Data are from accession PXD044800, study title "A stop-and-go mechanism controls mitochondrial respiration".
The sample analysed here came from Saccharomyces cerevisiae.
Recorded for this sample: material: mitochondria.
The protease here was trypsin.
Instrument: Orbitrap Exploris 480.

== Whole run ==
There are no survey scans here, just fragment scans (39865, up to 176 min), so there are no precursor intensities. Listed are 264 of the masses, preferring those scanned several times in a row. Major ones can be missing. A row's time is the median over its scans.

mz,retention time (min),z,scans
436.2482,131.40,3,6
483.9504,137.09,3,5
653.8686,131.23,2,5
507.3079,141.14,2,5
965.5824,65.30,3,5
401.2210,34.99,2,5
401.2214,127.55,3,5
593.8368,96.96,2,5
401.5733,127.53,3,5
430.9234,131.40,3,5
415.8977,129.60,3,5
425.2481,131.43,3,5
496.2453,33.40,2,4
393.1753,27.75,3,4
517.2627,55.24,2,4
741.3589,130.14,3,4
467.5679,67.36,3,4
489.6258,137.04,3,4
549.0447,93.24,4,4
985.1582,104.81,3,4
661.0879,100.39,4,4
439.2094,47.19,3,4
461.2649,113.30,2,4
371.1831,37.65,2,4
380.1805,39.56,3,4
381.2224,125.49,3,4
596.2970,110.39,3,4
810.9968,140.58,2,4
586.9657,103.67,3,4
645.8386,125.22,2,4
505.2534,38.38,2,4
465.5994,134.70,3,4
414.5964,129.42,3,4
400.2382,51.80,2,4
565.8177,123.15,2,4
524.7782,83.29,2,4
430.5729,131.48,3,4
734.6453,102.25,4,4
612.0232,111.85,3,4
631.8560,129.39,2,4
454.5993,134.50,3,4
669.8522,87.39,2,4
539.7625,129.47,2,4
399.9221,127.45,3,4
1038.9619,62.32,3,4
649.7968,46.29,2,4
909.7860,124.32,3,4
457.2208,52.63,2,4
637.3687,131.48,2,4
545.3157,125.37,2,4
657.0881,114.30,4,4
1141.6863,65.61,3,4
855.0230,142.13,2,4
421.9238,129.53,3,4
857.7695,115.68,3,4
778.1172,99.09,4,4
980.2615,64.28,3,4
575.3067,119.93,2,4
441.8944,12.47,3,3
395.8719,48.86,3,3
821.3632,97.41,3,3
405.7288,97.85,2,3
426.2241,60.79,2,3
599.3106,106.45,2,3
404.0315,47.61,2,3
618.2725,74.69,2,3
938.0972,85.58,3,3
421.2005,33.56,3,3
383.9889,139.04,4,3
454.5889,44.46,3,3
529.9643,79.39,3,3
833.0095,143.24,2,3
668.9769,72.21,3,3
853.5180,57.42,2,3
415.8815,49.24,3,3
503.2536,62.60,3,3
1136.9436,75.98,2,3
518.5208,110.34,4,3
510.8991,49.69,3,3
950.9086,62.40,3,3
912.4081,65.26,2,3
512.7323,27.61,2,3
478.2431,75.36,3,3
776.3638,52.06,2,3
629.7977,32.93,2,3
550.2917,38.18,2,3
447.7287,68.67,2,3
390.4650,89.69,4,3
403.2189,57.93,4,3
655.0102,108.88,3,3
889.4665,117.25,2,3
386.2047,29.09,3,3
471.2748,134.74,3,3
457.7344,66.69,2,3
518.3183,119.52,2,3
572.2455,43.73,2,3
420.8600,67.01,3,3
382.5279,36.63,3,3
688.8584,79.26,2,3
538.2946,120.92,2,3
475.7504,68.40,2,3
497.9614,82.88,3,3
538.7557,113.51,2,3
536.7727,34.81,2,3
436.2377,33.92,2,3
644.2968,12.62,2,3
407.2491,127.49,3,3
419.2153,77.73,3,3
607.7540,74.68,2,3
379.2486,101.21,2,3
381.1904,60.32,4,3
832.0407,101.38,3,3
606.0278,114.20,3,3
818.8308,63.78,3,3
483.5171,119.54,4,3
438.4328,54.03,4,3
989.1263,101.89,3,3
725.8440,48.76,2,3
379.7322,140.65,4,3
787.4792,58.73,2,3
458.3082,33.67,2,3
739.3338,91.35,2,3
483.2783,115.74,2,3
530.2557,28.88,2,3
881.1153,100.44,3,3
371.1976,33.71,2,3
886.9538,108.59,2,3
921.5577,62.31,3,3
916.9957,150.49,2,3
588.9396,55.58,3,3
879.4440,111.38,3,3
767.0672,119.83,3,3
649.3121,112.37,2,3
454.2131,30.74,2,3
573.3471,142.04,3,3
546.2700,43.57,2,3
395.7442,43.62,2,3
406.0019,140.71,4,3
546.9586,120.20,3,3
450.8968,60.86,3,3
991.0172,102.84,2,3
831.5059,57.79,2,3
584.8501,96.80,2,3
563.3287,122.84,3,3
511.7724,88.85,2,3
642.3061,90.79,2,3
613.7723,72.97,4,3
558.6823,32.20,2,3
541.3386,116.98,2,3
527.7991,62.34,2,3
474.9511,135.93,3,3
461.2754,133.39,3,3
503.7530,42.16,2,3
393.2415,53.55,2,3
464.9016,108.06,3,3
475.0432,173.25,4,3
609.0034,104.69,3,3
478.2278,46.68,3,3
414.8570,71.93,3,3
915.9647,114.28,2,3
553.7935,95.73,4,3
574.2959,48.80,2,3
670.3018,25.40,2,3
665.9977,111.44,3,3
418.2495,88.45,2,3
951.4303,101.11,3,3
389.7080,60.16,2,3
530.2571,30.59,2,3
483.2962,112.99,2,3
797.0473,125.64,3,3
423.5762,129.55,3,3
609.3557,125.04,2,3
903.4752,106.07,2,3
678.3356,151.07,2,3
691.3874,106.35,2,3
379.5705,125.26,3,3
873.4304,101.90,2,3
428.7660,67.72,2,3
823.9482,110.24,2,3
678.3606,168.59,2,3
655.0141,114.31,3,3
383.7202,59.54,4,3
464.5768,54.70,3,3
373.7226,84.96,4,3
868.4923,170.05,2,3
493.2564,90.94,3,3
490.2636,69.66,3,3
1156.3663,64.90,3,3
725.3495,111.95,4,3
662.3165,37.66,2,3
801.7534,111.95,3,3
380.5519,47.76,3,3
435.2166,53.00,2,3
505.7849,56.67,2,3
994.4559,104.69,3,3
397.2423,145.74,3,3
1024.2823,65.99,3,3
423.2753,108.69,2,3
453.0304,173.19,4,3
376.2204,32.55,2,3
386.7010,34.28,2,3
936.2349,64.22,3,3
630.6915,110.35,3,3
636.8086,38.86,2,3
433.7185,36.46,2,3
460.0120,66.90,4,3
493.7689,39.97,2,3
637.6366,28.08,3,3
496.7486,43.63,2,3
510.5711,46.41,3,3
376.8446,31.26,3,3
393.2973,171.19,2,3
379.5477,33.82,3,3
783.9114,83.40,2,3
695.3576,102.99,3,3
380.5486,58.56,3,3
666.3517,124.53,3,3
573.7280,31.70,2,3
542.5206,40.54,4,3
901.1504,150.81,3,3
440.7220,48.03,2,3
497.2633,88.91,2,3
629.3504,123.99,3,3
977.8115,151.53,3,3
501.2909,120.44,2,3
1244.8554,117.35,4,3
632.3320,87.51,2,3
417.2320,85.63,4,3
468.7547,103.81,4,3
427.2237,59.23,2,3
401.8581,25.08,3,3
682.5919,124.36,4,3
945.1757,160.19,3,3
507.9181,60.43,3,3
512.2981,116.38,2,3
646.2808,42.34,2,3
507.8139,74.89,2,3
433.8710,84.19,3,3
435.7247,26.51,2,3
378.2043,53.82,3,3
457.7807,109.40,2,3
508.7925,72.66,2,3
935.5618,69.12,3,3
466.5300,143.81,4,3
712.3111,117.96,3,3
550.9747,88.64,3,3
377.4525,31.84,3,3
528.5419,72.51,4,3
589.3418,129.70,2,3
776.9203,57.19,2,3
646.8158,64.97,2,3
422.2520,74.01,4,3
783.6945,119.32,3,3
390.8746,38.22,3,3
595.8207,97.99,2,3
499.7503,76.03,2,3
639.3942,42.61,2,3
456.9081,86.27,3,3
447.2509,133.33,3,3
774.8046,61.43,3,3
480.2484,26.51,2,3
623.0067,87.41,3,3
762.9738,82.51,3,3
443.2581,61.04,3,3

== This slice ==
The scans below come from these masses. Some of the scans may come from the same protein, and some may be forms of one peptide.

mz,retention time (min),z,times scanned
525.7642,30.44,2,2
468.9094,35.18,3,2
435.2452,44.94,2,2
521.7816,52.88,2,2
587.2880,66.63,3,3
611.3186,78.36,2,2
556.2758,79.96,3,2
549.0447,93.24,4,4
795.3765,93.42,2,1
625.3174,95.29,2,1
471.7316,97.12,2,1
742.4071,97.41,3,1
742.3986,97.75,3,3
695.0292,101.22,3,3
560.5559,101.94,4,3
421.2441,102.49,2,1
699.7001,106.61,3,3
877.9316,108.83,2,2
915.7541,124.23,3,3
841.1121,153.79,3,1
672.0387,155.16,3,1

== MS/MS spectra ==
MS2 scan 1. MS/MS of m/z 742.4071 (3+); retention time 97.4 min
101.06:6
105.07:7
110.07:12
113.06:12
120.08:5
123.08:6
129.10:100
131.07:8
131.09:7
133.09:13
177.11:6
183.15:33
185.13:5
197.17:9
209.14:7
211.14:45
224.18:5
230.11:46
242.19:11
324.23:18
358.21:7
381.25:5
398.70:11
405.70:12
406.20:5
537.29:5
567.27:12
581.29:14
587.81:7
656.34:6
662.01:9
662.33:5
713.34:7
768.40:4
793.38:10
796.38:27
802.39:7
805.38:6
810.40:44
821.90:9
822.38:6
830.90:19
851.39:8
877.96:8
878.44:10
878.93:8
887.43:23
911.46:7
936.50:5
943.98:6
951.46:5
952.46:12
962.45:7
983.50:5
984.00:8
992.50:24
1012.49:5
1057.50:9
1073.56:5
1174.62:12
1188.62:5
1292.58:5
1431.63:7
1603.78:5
Identified fragments: y2 at 230.11, y7 at 810.40, y18++ at 992.50, y16++ at 887.43, y15++ at 830.90, int. IPL at 324.23, y7++ at 405.70, imm(H) at 110.07, b2 at 242.19, y16-H2O++ at 878.44, y7-NH3 at 793.38, y18+++ at 662.01, y16-NH3++ at 878.93, y18-NH3++ at 984.00, y14++ at 802.39, y6 at 713.34, y8 at 911.46, y3 at 358.21, y17++ at 943.98, y15-NH3++ at 822.38, int. PLLG at 381.25, y11 at 1292.58, b2-H2O at 224.18, y18-H2O++ at 983.50, y14 at 1603.78
Matches: {"KIPLLGPTLEDHTPPE(me)DKPN": 0.60, "KIPLLGPTLEDHTPPED(me)KPN": 0.30}
The fragments leave the site open.

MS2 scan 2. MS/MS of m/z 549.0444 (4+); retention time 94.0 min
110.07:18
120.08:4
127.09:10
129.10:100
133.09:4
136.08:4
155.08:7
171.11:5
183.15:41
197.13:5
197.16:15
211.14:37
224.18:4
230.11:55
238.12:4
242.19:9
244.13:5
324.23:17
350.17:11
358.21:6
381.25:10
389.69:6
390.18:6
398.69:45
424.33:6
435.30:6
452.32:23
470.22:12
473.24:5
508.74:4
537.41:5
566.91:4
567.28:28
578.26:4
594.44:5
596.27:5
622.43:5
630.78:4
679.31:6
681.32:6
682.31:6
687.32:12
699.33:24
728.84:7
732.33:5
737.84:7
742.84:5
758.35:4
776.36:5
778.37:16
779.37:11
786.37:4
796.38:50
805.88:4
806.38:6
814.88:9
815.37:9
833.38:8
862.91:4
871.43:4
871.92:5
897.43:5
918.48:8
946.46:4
Identified fragments: y2 at 230.11, y7 at 796.38, y7++ at 398.69, int. IP-CO at 183.15, int. IP at 211.14, int. PPEDK at 567.28, y6 at 699.33, b4 at 452.32, imm(H) at 110.07, int. IPL at 324.23, y7-H2O at 778.37, int. PEDK at 470.22, y12++ at 687.32, y6++ at 350.17, int. GP-CO at 127.09, int. PLLG at 381.25, b2 at 242.19, y15++ at 814.88, b17++ at 918.48, int. GP at 155.08, y13-H2O++ at 728.84, y13++ at 737.84, a4 at 424.33, y6-H2O at 681.32, y3 at 358.21, y15-NH3++ at 806.38, b4-NH3 at 435.30, y7-H2O++ at 389.69, y7-NH3++ at 390.18, y16++ M+1 at 871.92, a6 at 594.44, int. DK at 244.13, y8 at 897.43, int. LG at 171.11, b6 at 622.43, y4 at 473.24, y11++ at 630.78, y15-H2O++ at 805.88, y9-H2O++ at 508.74, b2-H2O at 224.18, y14++ at 786.37, y16-NH3++ at 862.91, y16++ at 871.43
Matches: {"KIPLLGPTLED(-h2o)HTPPEDKPN": 0.45, "KIPLLGPTLE(-h2o)DHTPPEDKPN": 0.20, "KIPLLGPTLEDHT(-h2o)PPEDKPN": 0.15}
The fragments leave the site open.

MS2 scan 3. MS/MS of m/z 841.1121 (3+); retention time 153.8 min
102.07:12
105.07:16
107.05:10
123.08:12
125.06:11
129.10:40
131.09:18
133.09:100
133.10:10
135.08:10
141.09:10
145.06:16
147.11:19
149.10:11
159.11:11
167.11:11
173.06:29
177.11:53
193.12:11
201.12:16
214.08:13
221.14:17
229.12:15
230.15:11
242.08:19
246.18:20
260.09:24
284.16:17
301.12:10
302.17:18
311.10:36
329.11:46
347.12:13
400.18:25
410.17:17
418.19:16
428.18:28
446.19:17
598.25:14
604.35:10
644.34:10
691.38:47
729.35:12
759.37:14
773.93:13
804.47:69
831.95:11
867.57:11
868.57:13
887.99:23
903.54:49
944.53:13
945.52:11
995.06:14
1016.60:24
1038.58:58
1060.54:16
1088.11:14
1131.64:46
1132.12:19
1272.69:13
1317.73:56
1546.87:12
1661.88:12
Identified fragments: y7 at 804.47, y18++ at 1038.58, y11 at 1317.73, y8 at 903.54, y6 at 691.38, y10 at 1131.64, b4-H2O at 329.11, y1-H2O at 129.10, b2 at 173.06, b5-H2O at 428.18, y9 at 1016.60, b3 at 260.09, y15++ at 887.99, y2 at 246.18, y1 at 147.11, b3-H2O at 242.08, int. STI at 302.17, int. STI-H2O at 284.16, b5 at 446.19, int. LS at 201.12, a2 at 145.06, a5 at 418.19, int. LD at 229.12, y17++ at 995.06, y19++ at 1088.11, y13++ at 773.93, y16++ at 944.53, b4 at 347.12, y14 at 1661.88, y13 at 1546.87, b8-H2O at 729.35, int. TK at 230.15, y5 at 604.35
Matches: {"N(deam)GSSVSTILDTKWDIVLSNMLVK": 0.98}

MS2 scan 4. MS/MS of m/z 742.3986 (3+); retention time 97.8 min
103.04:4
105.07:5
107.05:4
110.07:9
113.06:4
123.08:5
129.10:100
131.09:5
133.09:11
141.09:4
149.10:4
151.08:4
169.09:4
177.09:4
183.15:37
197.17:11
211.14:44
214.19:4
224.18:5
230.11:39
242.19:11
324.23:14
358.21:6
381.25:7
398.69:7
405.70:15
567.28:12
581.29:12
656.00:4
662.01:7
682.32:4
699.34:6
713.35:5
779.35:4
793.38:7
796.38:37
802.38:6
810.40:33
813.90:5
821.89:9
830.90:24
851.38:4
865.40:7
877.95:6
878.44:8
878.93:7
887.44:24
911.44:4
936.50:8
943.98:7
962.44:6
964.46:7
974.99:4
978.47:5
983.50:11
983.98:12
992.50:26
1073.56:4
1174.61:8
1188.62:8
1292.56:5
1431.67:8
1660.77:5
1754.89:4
Identified fragments: y2 at 230.11, y7 at 810.40, y18++ at 992.50, y16++ at 887.44, y15++ at 830.90, y7++ at 405.70, int. IPL at 324.23, int. PPE(me)DK at 581.29, y18-NH3++ at 983.98, b2 at 242.19, y18-H2O++ at 983.50, y15-H2O++ at 821.89, imm(H) at 110.07, y16-NH3++ at 878.93, y7-NH3 at 793.38, y17++ at 943.98, y18+++ at 662.01, y3 at 358.21, y14++ at 802.38, y6 at 713.35, y15 at 1660.77, y11 at 1292.56, b2-H2O at 224.18, y8 at 911.44, a2 at 214.19
Matches: {"KIPLLGPTLEDHTPPE(me)DKPN": 0.55, "KIPLLGPTLEDHTPPED(me)KPN": 0.25}
The fragments leave the site open.

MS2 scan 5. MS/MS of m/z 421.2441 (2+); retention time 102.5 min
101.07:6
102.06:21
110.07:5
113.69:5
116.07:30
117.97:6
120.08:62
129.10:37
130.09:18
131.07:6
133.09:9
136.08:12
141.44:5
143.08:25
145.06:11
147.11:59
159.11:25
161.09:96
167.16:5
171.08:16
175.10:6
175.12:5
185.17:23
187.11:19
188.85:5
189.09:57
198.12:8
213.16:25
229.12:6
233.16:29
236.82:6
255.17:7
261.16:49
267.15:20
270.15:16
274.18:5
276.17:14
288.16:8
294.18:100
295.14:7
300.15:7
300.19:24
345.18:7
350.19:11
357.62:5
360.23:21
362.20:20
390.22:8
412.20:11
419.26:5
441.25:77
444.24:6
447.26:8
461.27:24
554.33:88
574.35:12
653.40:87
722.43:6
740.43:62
Identified fragments: y2 at 294.18, a2 at 161.09, y4 at 554.33, y5 at 653.40, y3 at 441.25, imm(F) at 120.08, y6 at 740.43, y1 at 147.11, b2 at 189.09, int. LF at 261.16, y1-H2O at 129.10, int. LF-CO at 233.16, int. VL at 213.16, int. SV-CO at 159.11, int. SVL at 300.19, int. VL-CO at 185.17, int. VLF at 360.23, int. FF-CO at 267.15, y6-NH3++ at 362.20, int. SV at 187.11, y1-NH3 at 130.09, b3-H2O at 270.15, b2-H2O at 171.08, y2-H2O at 276.17, b3 at 288.16, int. SVLF at 447.26, int. FF at 295.14
Matches: {"TSVLFFK": 0.99}

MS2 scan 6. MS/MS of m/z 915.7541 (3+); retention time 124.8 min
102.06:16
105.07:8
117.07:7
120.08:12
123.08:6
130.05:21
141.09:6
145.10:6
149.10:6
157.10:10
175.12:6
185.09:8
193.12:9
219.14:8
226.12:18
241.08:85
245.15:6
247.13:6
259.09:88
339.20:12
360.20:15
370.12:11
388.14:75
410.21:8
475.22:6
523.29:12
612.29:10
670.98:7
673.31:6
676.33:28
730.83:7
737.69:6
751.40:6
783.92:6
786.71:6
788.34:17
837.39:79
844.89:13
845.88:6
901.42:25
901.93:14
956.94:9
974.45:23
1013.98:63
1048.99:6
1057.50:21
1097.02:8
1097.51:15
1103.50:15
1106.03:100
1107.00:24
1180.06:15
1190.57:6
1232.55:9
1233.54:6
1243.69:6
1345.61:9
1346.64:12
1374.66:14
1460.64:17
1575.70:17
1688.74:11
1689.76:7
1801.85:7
Identified fragments: y19++ at 1106.03, b2 at 259.09, b2-H2O at 241.08, y7 at 837.39, b3 at 388.14, y17++ at 1013.98, y15++ at 901.42, y8 at 974.45, b1 at 130.05, b9 at 1057.50, int. PQ at 226.12, y13 at 1575.70, y12 at 1460.64, y13++ at 788.34, a1 at 102.06, y19-NH3++ at 1097.51, y3 at 360.20, y9 at 1103.50, y14++ at 844.89, int. PQL at 339.20, int. PSPQL at 523.29, imm(F) at 120.08, b3-H2O at 370.12, y14 at 1688.74, y5 at 612.29, y11 at 1345.61, y10 at 1232.55, y16-NH3++ at 956.94, y19-H2O++ at 1097.02, int. PS at 185.09, y15 at 1801.85, y12++ at 730.83, y11++ at 673.31, y4 at 475.22, y1 at 175.12, y20+++ at 786.71, y18-NH3++ at 1048.99
Matches: {"(ac)-SEEFPSPQLIDDLEEHPQHDNAR": 0.99}

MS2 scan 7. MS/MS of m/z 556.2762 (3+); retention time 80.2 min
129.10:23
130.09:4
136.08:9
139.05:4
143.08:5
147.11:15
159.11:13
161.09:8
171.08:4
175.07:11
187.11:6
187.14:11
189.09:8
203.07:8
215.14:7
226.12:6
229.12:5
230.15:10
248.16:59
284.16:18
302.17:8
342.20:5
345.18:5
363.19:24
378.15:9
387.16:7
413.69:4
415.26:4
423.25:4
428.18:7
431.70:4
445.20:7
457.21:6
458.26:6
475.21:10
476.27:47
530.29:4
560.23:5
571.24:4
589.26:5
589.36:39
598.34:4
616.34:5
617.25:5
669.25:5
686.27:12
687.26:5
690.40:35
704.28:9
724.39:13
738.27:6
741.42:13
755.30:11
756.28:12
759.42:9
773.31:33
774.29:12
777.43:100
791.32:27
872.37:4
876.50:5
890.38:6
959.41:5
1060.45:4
Identified fragments: y7 at 777.43, y2 at 248.16, y4 at 476.27, y5 at 589.36, y6 at 690.40, b8-H2O at 773.31, b8 at 791.32, y3 at 363.19, y1-H2O at 129.10, int. STI-H2O at 284.16, y1 at 147.11, int. SV-CO at 159.11, b8-NH3 at 774.29, b7-H2O at 686.27, a2 at 175.07, int. TI-CO at 187.14, y2-H2O at 230.15, b7 at 704.28, y7-H2O at 759.42, int. ST at 189.09, int. STI at 302.17, int. ST-CO at 161.09, b2 at 203.07, int. TI at 215.14, b4-NH3 at 428.18, b8-H2O++ at 387.16, b4 at 445.20, y4-H2O at 458.26, int. SV at 187.11, b9 at 890.38, b5 at 560.23, b6 at 617.25, int. ILD at 342.20, y8 at 876.50, b7-NH3 at 687.26, int. LD at 229.12, y3-H2O at 345.18, b10-H2O at 959.41, a6 at 589.26, b11-H2O at 1060.45, int. STIL at 415.26, y1-NH3 at 130.09, int. ST-H2O at 171.08, b9-H2O at 872.37
Matches: {"DSNKN(deam)GSSVSTILDTK": 0.90, "DSN(deam)KNGSSVSTILDTK": 0.10}
The fragments leave the site open.

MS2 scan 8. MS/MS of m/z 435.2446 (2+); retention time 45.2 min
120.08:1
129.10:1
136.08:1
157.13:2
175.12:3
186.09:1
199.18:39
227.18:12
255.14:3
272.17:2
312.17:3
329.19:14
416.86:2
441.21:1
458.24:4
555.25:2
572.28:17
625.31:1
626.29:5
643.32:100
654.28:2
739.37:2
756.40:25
Identified fragments: y6 at 643.32, a2 at 199.18, y7 at 756.40, y5 at 572.28, y3 at 329.19, b2 at 227.18, y6-NH3 at 626.29, y4 at 458.24, y3-NH3 at 312.17, y2-NH3 at 255.14, y1 at 175.12, y5-NH3 at 555.25, y2 at 272.17, y7-NH3 at 739.37, y4-NH3 at 441.21, int. AN at 186.09
Matches: {"LLANEGPR": 0.99}

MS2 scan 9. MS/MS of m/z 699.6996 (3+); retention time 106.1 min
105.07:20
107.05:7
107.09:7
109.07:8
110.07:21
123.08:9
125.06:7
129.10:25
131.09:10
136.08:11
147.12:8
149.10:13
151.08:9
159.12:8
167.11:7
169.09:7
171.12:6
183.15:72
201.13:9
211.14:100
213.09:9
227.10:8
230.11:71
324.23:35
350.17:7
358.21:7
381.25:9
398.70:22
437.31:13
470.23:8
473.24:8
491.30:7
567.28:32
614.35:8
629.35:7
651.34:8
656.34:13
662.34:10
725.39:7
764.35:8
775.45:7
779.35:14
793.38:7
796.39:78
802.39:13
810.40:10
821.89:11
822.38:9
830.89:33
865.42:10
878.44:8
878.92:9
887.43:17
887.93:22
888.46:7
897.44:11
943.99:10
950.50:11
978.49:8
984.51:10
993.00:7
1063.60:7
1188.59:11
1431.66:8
Identified fragments: b2 at 211.14, y7 at 796.39, a2 at 183.15, y2 at 230.11, b3 at 324.23, y15++ at 830.89, int. PPEDK at 567.28, y16++ M+1 at 887.93, y7++ at 398.70, imm(H) at 110.07, y16++ at 887.43, y7-NH3 at 779.35, y14++ at 802.39, b4 at 437.31, y15-H2O++ at 821.89, y8 at 897.44, y17++ at 943.99, y15-NH3++ at 822.38, int. PLLG at 381.25, y16-NH3++ at 878.92, y2-NH3 at 213.09, y4 at 473.24, int. PE at 227.10, y16-H2O++ at 878.44, b10 at 1063.60, y14-H2O++ at 793.38, y6++ at 350.17, y3 at 358.21
Matches: {"IPLLGPTLE(me)DHTPPEDKPN": 0.55, "IPLLGPTLED(me)HTPPEDKPN": 0.25}
The fragments leave the site open.

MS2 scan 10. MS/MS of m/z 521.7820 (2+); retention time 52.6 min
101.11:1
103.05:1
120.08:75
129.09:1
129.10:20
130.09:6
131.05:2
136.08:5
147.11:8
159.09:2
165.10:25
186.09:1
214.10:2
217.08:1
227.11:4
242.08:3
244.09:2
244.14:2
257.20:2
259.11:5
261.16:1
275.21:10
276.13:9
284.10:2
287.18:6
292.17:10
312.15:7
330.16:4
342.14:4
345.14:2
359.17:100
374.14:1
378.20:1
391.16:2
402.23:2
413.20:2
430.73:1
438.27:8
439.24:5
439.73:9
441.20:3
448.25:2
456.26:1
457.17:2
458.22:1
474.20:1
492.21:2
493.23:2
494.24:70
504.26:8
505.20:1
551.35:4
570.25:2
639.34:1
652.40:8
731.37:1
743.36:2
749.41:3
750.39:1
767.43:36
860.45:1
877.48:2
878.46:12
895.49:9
Identified fragments: imm(F) at 120.08, y6 at 767.43, y1-H2O at 129.10, y7-NH3 at 878.46, y2 at 275.21, int. YK at 292.17, y7-NH3++ at 439.73, y7 at 895.49, b2 at 276.13, y3 at 438.27, y1 at 147.11, y5 at 652.40, int. DTL-H2O at 312.15, y1-NH3 at 130.09, b2-NH3 at 259.11, imm(Y) at 136.08, y7-H2O++ at 439.24, int. DTL at 330.16, y4 at 551.35, b3 at 391.16, y2-H2O at 257.20, int. QD at 244.09, y7++ at 448.25, y7-H2O at 877.48, b4 at 492.21, int. QDT at 345.14, int. DTLY at 493.23, int. DT at 217.08, b4-H2O at 474.20, b3-NH3 at 374.14, int. TLY at 378.20, int. QDTL at 458.22, imm(K) at 101.11
Matches: {"FQDTLYKK": 0.99}

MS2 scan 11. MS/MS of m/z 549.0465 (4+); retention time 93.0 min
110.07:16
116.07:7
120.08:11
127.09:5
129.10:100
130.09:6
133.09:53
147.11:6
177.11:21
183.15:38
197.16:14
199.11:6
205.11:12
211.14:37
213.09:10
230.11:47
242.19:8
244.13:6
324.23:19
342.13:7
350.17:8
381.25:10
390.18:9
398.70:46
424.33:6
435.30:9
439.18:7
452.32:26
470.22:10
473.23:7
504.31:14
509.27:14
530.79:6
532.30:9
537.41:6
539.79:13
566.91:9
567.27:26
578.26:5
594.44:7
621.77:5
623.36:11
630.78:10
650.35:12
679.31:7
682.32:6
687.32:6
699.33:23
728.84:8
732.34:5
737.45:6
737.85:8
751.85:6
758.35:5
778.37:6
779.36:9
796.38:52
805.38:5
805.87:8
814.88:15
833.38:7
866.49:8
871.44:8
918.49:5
Identified fragments: y7 at 796.38, y2 at 230.11, y7++ at 398.70, int. PPEDK at 567.27, b4 at 452.32, y6 at 699.33, int. IPL at 324.23, imm(H) at 110.07, y15++ at 814.88, int. PEDK at 470.22, int. PLLG at 381.25, y2-NH3 at 213.09, y11++ at 630.78, b4-NH3 at 435.30, y7-NH3++ at 390.18, y7-NH3 at 779.36, y6++ at 350.17, y13-H2O++ at 728.84, b2 at 242.19, y15-H2O++ at 805.87, y13++ at 737.85, int. PED at 342.13, int. PPED at 439.18, y4 at 473.23, a4 at 424.33, y7-H2O at 778.37, y12++ at 687.32, b17++ at 918.49, y11-H2O++ at 621.77
Matches: {"KIPLLGPTLED(-h2o)HTPPEDKPN": 0.40, "KIPLLGPTLEDHT(-h2o)PPEDKPN": 0.25, "KIPLLGPTLE(-h2o)DHTPPEDKPN": 0.20}
The fragments leave the site open.

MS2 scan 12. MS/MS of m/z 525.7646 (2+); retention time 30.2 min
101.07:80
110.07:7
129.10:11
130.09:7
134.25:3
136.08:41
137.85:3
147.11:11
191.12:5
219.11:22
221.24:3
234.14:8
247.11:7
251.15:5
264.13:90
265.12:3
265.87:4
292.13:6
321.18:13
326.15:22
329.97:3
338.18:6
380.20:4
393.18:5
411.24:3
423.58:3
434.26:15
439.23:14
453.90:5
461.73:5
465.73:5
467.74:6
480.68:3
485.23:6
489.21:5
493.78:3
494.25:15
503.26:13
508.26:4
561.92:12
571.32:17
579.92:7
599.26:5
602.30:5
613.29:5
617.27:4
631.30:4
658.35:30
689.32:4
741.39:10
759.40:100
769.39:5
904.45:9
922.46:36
Identified fragments: y7 at 759.40, a2 at 264.13, a1 at 101.07, imm(Y) at 136.08, y8 at 922.46, y6 at 658.35, int. TSH at 326.15, y5 at 571.32, y4 at 434.26, int. TSHL at 439.23, y3 at 321.18, y1-H2O at 129.10, y1 at 147.11, y7-H2O at 741.39, y8-H2O at 904.45, y2 at 234.14, imm(H) at 110.07, y1-NH3 at 130.09, b2 at 292.13, int. SHL at 338.18, int. YTSH at 489.21, int. HL at 251.15, b3 at 393.18, b5-H2O at 599.26, y8++ at 461.73, b5 at 617.27, y7++ at 380.20
Matches: {"(cam)-AYTSHLSSK": 0.85}

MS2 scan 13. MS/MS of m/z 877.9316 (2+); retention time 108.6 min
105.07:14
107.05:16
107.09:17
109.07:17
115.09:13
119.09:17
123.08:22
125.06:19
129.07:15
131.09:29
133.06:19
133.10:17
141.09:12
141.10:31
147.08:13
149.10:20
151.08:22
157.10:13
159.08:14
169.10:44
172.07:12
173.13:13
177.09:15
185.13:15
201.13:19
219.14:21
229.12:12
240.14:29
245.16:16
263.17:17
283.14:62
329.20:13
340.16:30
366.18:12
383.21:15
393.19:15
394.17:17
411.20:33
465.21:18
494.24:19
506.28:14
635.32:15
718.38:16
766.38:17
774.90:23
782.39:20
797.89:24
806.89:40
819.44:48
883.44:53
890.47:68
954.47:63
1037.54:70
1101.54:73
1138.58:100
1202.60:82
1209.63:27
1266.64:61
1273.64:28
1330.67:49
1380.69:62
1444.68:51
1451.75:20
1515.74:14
Identified fragments: y10-CH4SO at 1138.58, y10 at 1202.60, y9 at 1101.54, y9-CH4SO at 1037.54, y8-CH4SO at 890.47, y8 at 954.47, int. PAN at 283.14, y13-CH4SO at 1380.69, y12-CH4SO at 1266.64, y7 at 883.44, y13 at 1444.68, y12 at 1330.67, y7-CH4SO at 819.44, y15++ at 806.89, int. PANGA at 411.20, int. PANG at 340.16, b3 at 240.14, y11 at 1273.64, y11-CH4SO at 1209.63, y15-H2O++ at 797.89, y15-CH4SO++ at 774.90, y6 at 782.39, b6-NH3 at 465.21, y6-CH4SO at 718.38, y5 at 635.32, y3 at 393.19, y4 at 506.28, y14 at 1515.74, a2 at 115.09
Matches: {"AAPANGATFATFELAM(ox)R": 0.99}

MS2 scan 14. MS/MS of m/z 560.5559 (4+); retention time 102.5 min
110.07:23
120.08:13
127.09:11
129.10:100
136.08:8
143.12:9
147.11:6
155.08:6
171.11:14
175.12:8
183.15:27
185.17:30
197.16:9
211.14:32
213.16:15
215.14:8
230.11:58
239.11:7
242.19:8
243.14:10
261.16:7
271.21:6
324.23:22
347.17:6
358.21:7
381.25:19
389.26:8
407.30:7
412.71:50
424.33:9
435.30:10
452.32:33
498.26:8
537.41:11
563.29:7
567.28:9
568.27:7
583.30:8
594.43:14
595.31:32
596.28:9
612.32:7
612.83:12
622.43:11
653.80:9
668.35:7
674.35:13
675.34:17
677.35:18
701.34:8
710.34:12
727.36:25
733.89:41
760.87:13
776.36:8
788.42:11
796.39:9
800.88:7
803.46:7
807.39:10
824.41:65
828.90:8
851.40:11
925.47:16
Identified fragments: none made
Matches: no peptide assigned

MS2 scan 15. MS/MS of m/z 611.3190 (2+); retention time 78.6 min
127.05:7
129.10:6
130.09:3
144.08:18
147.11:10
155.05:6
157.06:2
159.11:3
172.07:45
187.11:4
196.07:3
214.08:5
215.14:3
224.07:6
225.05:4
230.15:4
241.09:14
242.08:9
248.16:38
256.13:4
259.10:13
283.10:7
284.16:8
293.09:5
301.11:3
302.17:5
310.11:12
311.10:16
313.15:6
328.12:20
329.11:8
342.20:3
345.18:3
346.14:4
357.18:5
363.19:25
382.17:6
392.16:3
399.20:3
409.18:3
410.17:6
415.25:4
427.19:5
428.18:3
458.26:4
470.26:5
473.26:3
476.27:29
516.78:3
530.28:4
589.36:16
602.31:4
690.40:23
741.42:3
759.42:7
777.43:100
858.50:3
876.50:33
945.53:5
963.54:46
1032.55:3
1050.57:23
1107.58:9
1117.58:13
Compared with scan 7, the neutral mass is about 445.18 Da lighter. Recurring here: that scan's y1, y2, y3, y4, y5, y6, y7 and y8. Shifted by that mass: scan 7's b6 to 172.07 (b2 here), b7 to 259.10 (b3 here), b8 to 346.14 (b4 here).
Identified fragments: y7 at 777.43, y9 at 963.54, b2 at 172.07, y2 at 248.16, y8 at 876.50, y4 at 476.27, y3 at 363.19, y6 at 690.40, y10 at 1050.57, b4-H2O at 328.12, a2 at 144.08, y5 at 589.36, b3-H2O at 241.09, b3 at 259.10, y1 at 147.11, b3-NH3 at 242.08, y11 at 1107.58, int. STI-H2O at 284.16, b4-NH3 at 329.11, y7-H2O at 759.42, y1-H2O at 129.10, b2-NH3 at 155.05, b5-H2O at 427.19, int. STI at 302.17, y9-H2O at 945.53, int. SV at 187.11, y2-H2O at 230.15, prec-H2O++ at 602.31, b4 at 346.14, int. STIL at 415.25, y4-H2O at 458.26, y9-H2O++ at 473.26, int. SV-CO at 159.11, y8-H2O at 858.50, y10-H2O at 1032.55, int. ILD at 342.20, int. TI at 215.14, y3-H2O at 345.18, y1-NH3 at 130.09, b5-NH3 at 428.18, y10-H2O++ at 516.78
Matches: {"NGSSVSTILDTK": 0.99}

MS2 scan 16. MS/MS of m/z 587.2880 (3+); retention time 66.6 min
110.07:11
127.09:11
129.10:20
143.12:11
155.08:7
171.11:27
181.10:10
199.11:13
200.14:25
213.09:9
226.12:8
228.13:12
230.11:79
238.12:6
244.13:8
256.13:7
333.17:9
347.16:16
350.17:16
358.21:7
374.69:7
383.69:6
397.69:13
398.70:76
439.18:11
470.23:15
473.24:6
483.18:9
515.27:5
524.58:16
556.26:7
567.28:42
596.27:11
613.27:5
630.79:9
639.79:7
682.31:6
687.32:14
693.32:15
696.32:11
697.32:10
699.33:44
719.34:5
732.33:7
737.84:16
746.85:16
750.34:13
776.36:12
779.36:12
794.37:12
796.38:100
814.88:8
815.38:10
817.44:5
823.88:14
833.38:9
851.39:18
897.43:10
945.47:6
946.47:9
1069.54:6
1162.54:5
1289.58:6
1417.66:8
Identified fragments: y7 at 796.38, y2 at 230.11, y7++ at 398.70, y6 at 699.33, int. PPEDK at 567.28, b2 at 171.11, y6++ at 350.17, y13-H2O++ at 737.84, y13++ at 746.85, int. PEDK at 470.23, int. PTLEDH at 693.32, y15++ at 823.88, y12-H2O++ at 687.32, int. PT at 199.11, y7-NH3 at 779.36, int. GP-CO at 127.09, a2 at 143.12, y12++ at 696.32, int. PPED at 439.18, imm(H) at 110.07, y8 at 897.43, y15-NH3++ at 815.38, int. PT-H2O at 181.10, b9-H2O at 946.47, y2-NH3 at 213.09, int. EDHT at 483.18, y15-H2O++ at 814.88, int. DK at 244.13, int. GPT at 256.13, int. PTLED at 556.26, y11++ at 639.79, int. GP at 155.08, y3 at 358.21, y4 at 473.24, int. GPT-H2O at 238.12
Matches: {"LGPTLEDHTPPEDKPN": 0.99}

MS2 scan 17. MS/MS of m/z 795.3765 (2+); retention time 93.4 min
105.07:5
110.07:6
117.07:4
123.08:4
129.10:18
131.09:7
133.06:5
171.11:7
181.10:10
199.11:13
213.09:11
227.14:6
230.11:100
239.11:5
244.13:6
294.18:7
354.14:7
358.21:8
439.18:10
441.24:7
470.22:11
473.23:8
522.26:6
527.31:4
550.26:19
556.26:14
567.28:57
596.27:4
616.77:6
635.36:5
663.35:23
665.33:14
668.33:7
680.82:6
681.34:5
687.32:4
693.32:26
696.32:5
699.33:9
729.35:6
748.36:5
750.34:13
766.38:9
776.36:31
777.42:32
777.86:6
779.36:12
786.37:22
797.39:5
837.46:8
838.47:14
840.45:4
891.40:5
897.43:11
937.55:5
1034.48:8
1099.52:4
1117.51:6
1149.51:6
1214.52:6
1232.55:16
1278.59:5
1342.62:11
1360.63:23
Against scan 16, this peptide measures about 170.10 Da lighter. The peaks in common include that scan's y2, y3, y4, y6, y8 and y12++.
Identified fragments: y2 at 230.11, int. PPEDK at 567.28, b7-H2O at 776.36, b6 at 693.32, b12 at 1360.63, prec-H2O++ at 786.37, b10-H2O++ at 550.26, b11 at 1232.55, b5 at 556.26, a6 at 665.33, b2 at 199.11, y7-NH3 at 779.36, y2-NH3 at 213.09, int. PEDK at 470.22, y8 at 897.43, b12-H2O at 1342.62, int. PPED at 439.18, b2-H2O at 181.10, y6 at 699.33, y3 at 358.21, y4 at 473.23, y9 at 1034.48, int. DHT at 354.14, b4 at 441.24, a2 at 171.11, b3-H2O at 294.18, int. DK at 244.13, b11-H2O at 1214.52, b11++ at 616.77, b10 at 1117.51, b13++ at 729.35, y10 at 1149.51, imm(H) at 110.07, b12++ at 680.82, y12++ at 696.32, y11 at 1278.59, y1 at 133.06, int. HT at 239.11, y12-H2O++ at 687.32, b10-H2O at 1099.52
Matches: {"PTLEDHTPPEDKPN": 0.99}

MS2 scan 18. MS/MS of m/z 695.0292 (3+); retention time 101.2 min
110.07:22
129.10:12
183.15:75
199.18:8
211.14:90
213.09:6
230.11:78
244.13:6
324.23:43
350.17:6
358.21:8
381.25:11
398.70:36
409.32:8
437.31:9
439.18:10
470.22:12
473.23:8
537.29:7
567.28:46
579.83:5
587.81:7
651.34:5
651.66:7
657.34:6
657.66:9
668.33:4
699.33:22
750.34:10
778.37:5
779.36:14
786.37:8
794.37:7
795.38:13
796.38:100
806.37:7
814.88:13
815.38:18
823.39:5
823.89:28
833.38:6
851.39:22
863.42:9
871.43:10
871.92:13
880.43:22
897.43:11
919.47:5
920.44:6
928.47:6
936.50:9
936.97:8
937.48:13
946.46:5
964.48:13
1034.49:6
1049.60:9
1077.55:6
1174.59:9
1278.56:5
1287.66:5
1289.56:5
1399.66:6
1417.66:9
Compared with scan 16, the neutral mass is about 323.22 Da heavier. The peaks in common include that scan's y3, y4, y6, y6++, y7, y7++, y8 and y15++.
Identified fragments: y7 at 796.38, b2 at 211.14, y2 at 230.11, a2 at 183.15, int. PPEDK at 567.28, b3 at 324.23, y7++ at 398.70, y15++ at 823.89, y6 at 699.33, imm(H) at 110.07, y16++ at 880.43, y15-NH3++ at 815.38, y7-NH3 at 779.36, y16-NH3++ at 871.92, y15-H2O++ at 814.88, y14++ at 795.38, int. PEDK at 470.22, y8 at 897.43, int. PLLG at 381.25, int. PPED at 439.18, y16-H2O++ at 871.43, b4 at 437.31, b10 at 1049.60, y3 at 358.21, y17++ at 936.97, y4 at 473.23, a4 at 409.32, y14-H2O++ at 786.37, y2-NH3 at 213.09, y6++ at 350.17, y9 at 1034.49, y18+++ at 657.34, int. DK at 244.13, y7-H2O at 778.37, y11 at 1278.56
Matches: {"IPLLGPTLEDHTPPEDKPN": 0.99}

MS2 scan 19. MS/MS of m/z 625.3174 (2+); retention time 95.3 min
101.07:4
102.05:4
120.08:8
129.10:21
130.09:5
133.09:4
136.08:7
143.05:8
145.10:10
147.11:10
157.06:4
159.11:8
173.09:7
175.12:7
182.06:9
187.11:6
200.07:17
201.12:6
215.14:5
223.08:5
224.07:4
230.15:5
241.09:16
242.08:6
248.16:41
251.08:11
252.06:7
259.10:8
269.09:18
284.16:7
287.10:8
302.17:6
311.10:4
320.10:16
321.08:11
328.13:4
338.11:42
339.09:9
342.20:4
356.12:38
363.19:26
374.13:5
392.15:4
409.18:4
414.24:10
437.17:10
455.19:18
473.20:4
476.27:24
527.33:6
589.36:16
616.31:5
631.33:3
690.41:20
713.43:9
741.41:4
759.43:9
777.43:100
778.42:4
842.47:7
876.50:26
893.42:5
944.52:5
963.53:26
Compared with scan 15, the neutral mass is about 28.00 Da heavier. The peaks in common include scan 15's y2, y3, y4, y5, y6, y7, y8 and y9. Shifted by that mass: scan 15's b2 to 200.07, b3 to 287.10, b4 to 374.13.
Identified fragments: y7 at 777.43, y2 at 248.16, b4-H2O at 356.12, y8 at 876.50, y9 at 963.53, y3 at 363.19, y4 at 476.27, y1-H2O at 129.10, y6 at 690.41, b3-H2O at 269.09, b5-H2O at 455.19, b2 at 200.07, y5 at 589.36, y1 at 147.11, y7-H2O at 759.43, b2-H2O at 182.06, b3 at 287.10, a3 at 259.10, int. SV-CO at 159.11, b1 at 143.05, int. STI-H2O at 284.16, int. SV at 187.11, int. STI at 302.17, int. TI at 215.14, y2-H2O at 230.15, b4 at 374.13, prec-H2O++ at 616.31, y1-NH3 at 130.09, int. ILD at 342.20, b5 at 473.20
Matches: {"(fo)-NGSSVSTILDTK": 0.90}

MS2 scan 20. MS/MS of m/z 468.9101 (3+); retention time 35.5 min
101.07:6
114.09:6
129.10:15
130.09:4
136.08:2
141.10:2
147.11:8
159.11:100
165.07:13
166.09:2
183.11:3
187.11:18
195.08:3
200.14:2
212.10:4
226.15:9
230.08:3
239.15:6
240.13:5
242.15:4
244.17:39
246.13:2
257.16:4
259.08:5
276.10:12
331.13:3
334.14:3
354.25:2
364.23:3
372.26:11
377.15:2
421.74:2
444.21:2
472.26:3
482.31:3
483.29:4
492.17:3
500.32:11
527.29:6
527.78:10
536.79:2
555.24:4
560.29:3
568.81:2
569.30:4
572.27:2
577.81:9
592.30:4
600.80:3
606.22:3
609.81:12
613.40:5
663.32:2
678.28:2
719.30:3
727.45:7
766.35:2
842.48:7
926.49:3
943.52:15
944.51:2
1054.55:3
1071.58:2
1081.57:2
Identified fragments: a2 at 159.11, y2 at 244.17, b2 at 187.11, y8 at 943.52, y1-H2O at 129.10, int. M(ox)Q at 276.10, y10++ at 609.81, y4 at 500.32, y3 at 372.26, y9-NH3++ at 527.78, y2-H2O at 226.15, y10-CH4SO++ at 577.81, y1 at 147.11, y6 at 727.45, y7 at 842.48, imm(Q) at 101.07, y9-H2O++ at 527.29, y5 at 613.40, y4-NH3++ at 242.15, y4-NH3 at 483.29, int. QK at 257.16, y1-NH3 at 130.09, y4-H2O at 482.31, y8-NH3 at 926.49, b3 at 334.14, y6++ at 364.23, int. DN at 230.08, int. M(ox)QTD at 492.17, int. TDN at 331.13, y10-H2O++ at 600.80, y9-NH3 at 1054.55, y8++ at 472.26, int. M(ox)QT at 377.15, y7++ at 421.74, y9 at 1071.58, int. TDNL at 444.21, b6 at 678.28
Matches: {"SVM(ox)QTDNLQKPK": 0.99}

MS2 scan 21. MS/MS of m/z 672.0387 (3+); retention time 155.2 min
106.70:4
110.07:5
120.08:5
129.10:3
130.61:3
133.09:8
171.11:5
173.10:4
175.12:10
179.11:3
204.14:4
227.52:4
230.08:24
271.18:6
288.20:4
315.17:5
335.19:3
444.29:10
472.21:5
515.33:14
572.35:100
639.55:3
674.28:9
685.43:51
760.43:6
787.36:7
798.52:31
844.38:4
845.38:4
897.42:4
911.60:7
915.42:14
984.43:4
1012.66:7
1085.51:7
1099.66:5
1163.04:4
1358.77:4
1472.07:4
Identified fragments: y6 at 572.35, y7 at 685.43, y8 at 798.52, b3 at 230.08, b10 at 915.42, y5 at 515.33, y4 at 444.29, y1 at 175.12, b7 at 674.28, y9 at 911.60, b8 at 787.36, b12-H2O at 1085.51, y10 at 1012.66, y2-NH3 at 271.18, b5 at 472.21, int. GL at 171.11, y2 at 288.20, b9 at 844.38, b10-H2O at 897.42, b11-H2O at 984.43
Matches: {"DGGLEMALGASTLLLGAGVIR": 0.99}

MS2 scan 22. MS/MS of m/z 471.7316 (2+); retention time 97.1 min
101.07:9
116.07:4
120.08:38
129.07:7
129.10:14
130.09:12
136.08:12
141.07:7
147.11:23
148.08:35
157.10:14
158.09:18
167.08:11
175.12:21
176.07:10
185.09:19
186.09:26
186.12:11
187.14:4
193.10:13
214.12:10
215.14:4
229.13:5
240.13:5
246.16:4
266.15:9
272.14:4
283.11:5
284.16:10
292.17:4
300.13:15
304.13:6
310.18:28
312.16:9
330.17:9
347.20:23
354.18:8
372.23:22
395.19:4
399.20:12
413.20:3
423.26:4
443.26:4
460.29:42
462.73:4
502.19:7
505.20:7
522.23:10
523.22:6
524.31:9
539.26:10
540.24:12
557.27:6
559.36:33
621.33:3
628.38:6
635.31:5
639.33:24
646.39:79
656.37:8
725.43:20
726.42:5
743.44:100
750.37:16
Identified fragments: imm(F) at 120.08, a1 at 148.08, y2 at 310.18, y5 at 639.33, y1 at 147.11, y6-NH3 at 750.37, y1-H2O at 129.10, imm(Y) at 136.08, y1-NH3 at 130.09, b1 at 176.07, imm(Q) at 101.07, y4 at 524.31, b4-H2O at 502.19, b2 at 304.13, y3 at 423.26, prec-H2O++ at 462.73, y2-H2O at 292.17, y5-H2O at 621.33
Matches: {"(fo)-FQDTLYK": 0.90}

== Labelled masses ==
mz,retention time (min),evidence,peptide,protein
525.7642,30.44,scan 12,(cam)-AYTSHLSSK,QCR10
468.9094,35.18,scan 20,SVM(ox)QTDNLQKPK,YMC1
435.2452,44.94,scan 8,LLANEGPR,YMC1
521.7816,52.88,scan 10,FQDTLYKK,QCR10
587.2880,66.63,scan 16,LGPTLEDHTPPEDKPN,QCR10
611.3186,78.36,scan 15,NGSSVSTILDTK,MIC10
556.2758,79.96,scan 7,DSNKN(deam)GSSVSTILDTK (site uncertain),MIC10
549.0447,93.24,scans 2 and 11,KIPLLGPTLED(-h2o)HTPPEDKPN (site uncertain),QCR10
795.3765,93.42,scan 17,PTLEDHTPPEDKPN,QCR10
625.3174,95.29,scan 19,(fo)-NGSSVSTILDTK,MIC10
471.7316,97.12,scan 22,(fo)-FQDTLYK,QCR10
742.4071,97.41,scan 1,KIPLLGPTLEDHTPPE(me)DKPN (site uncertain),QCR10
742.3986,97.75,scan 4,KIPLLGPTLEDHTPPE(me)DKPN (site uncertain),QCR10
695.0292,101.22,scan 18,IPLLGPTLEDHTPPEDKPN,QCR10
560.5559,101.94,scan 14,unlabelled,-
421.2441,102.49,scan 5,TSVLFFK,MIC10
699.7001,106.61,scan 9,IPLLGPTLE(me)DHTPPEDKPN (site uncertain),QCR10
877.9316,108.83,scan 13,AAPANGATFATFELAM(ox)R,YMC1
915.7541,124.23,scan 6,(ac)-SEEFPSPQLIDDLEEHPQHDNAR,YMC1
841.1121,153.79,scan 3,N(deam)GSSVSTILDTKWDIVLSNMLVK,MIC10
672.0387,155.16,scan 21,DGGLEMALGASTLLLGAGVIR,YJR085C

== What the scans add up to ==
- Scans 1, 2, 4, 9, 10, 11, 12, 16, 17, 18 and 22: 7 peptides of Cytochrome b-c1 complex subunit 10, mitochondrial (QCR10, P37299). These scans cover residues 2-10 and 51-77 of its 77 residues.
- Scans 3, 5, 7, 15 and 19: 4 peptides of MICOS complex subunit MIC10 (MIC10, Q96VH5). These scans cover residues 18-44 and 55-61 of its 97 residues.
- Scans 6, 8, 13 and 20: 4 peptides of Mitochondrial glycine transporter YMC1 (YMC1, P32331). These scans cover residues 2-24, 69-76, 245-256 and 288-304 of its 307 residues.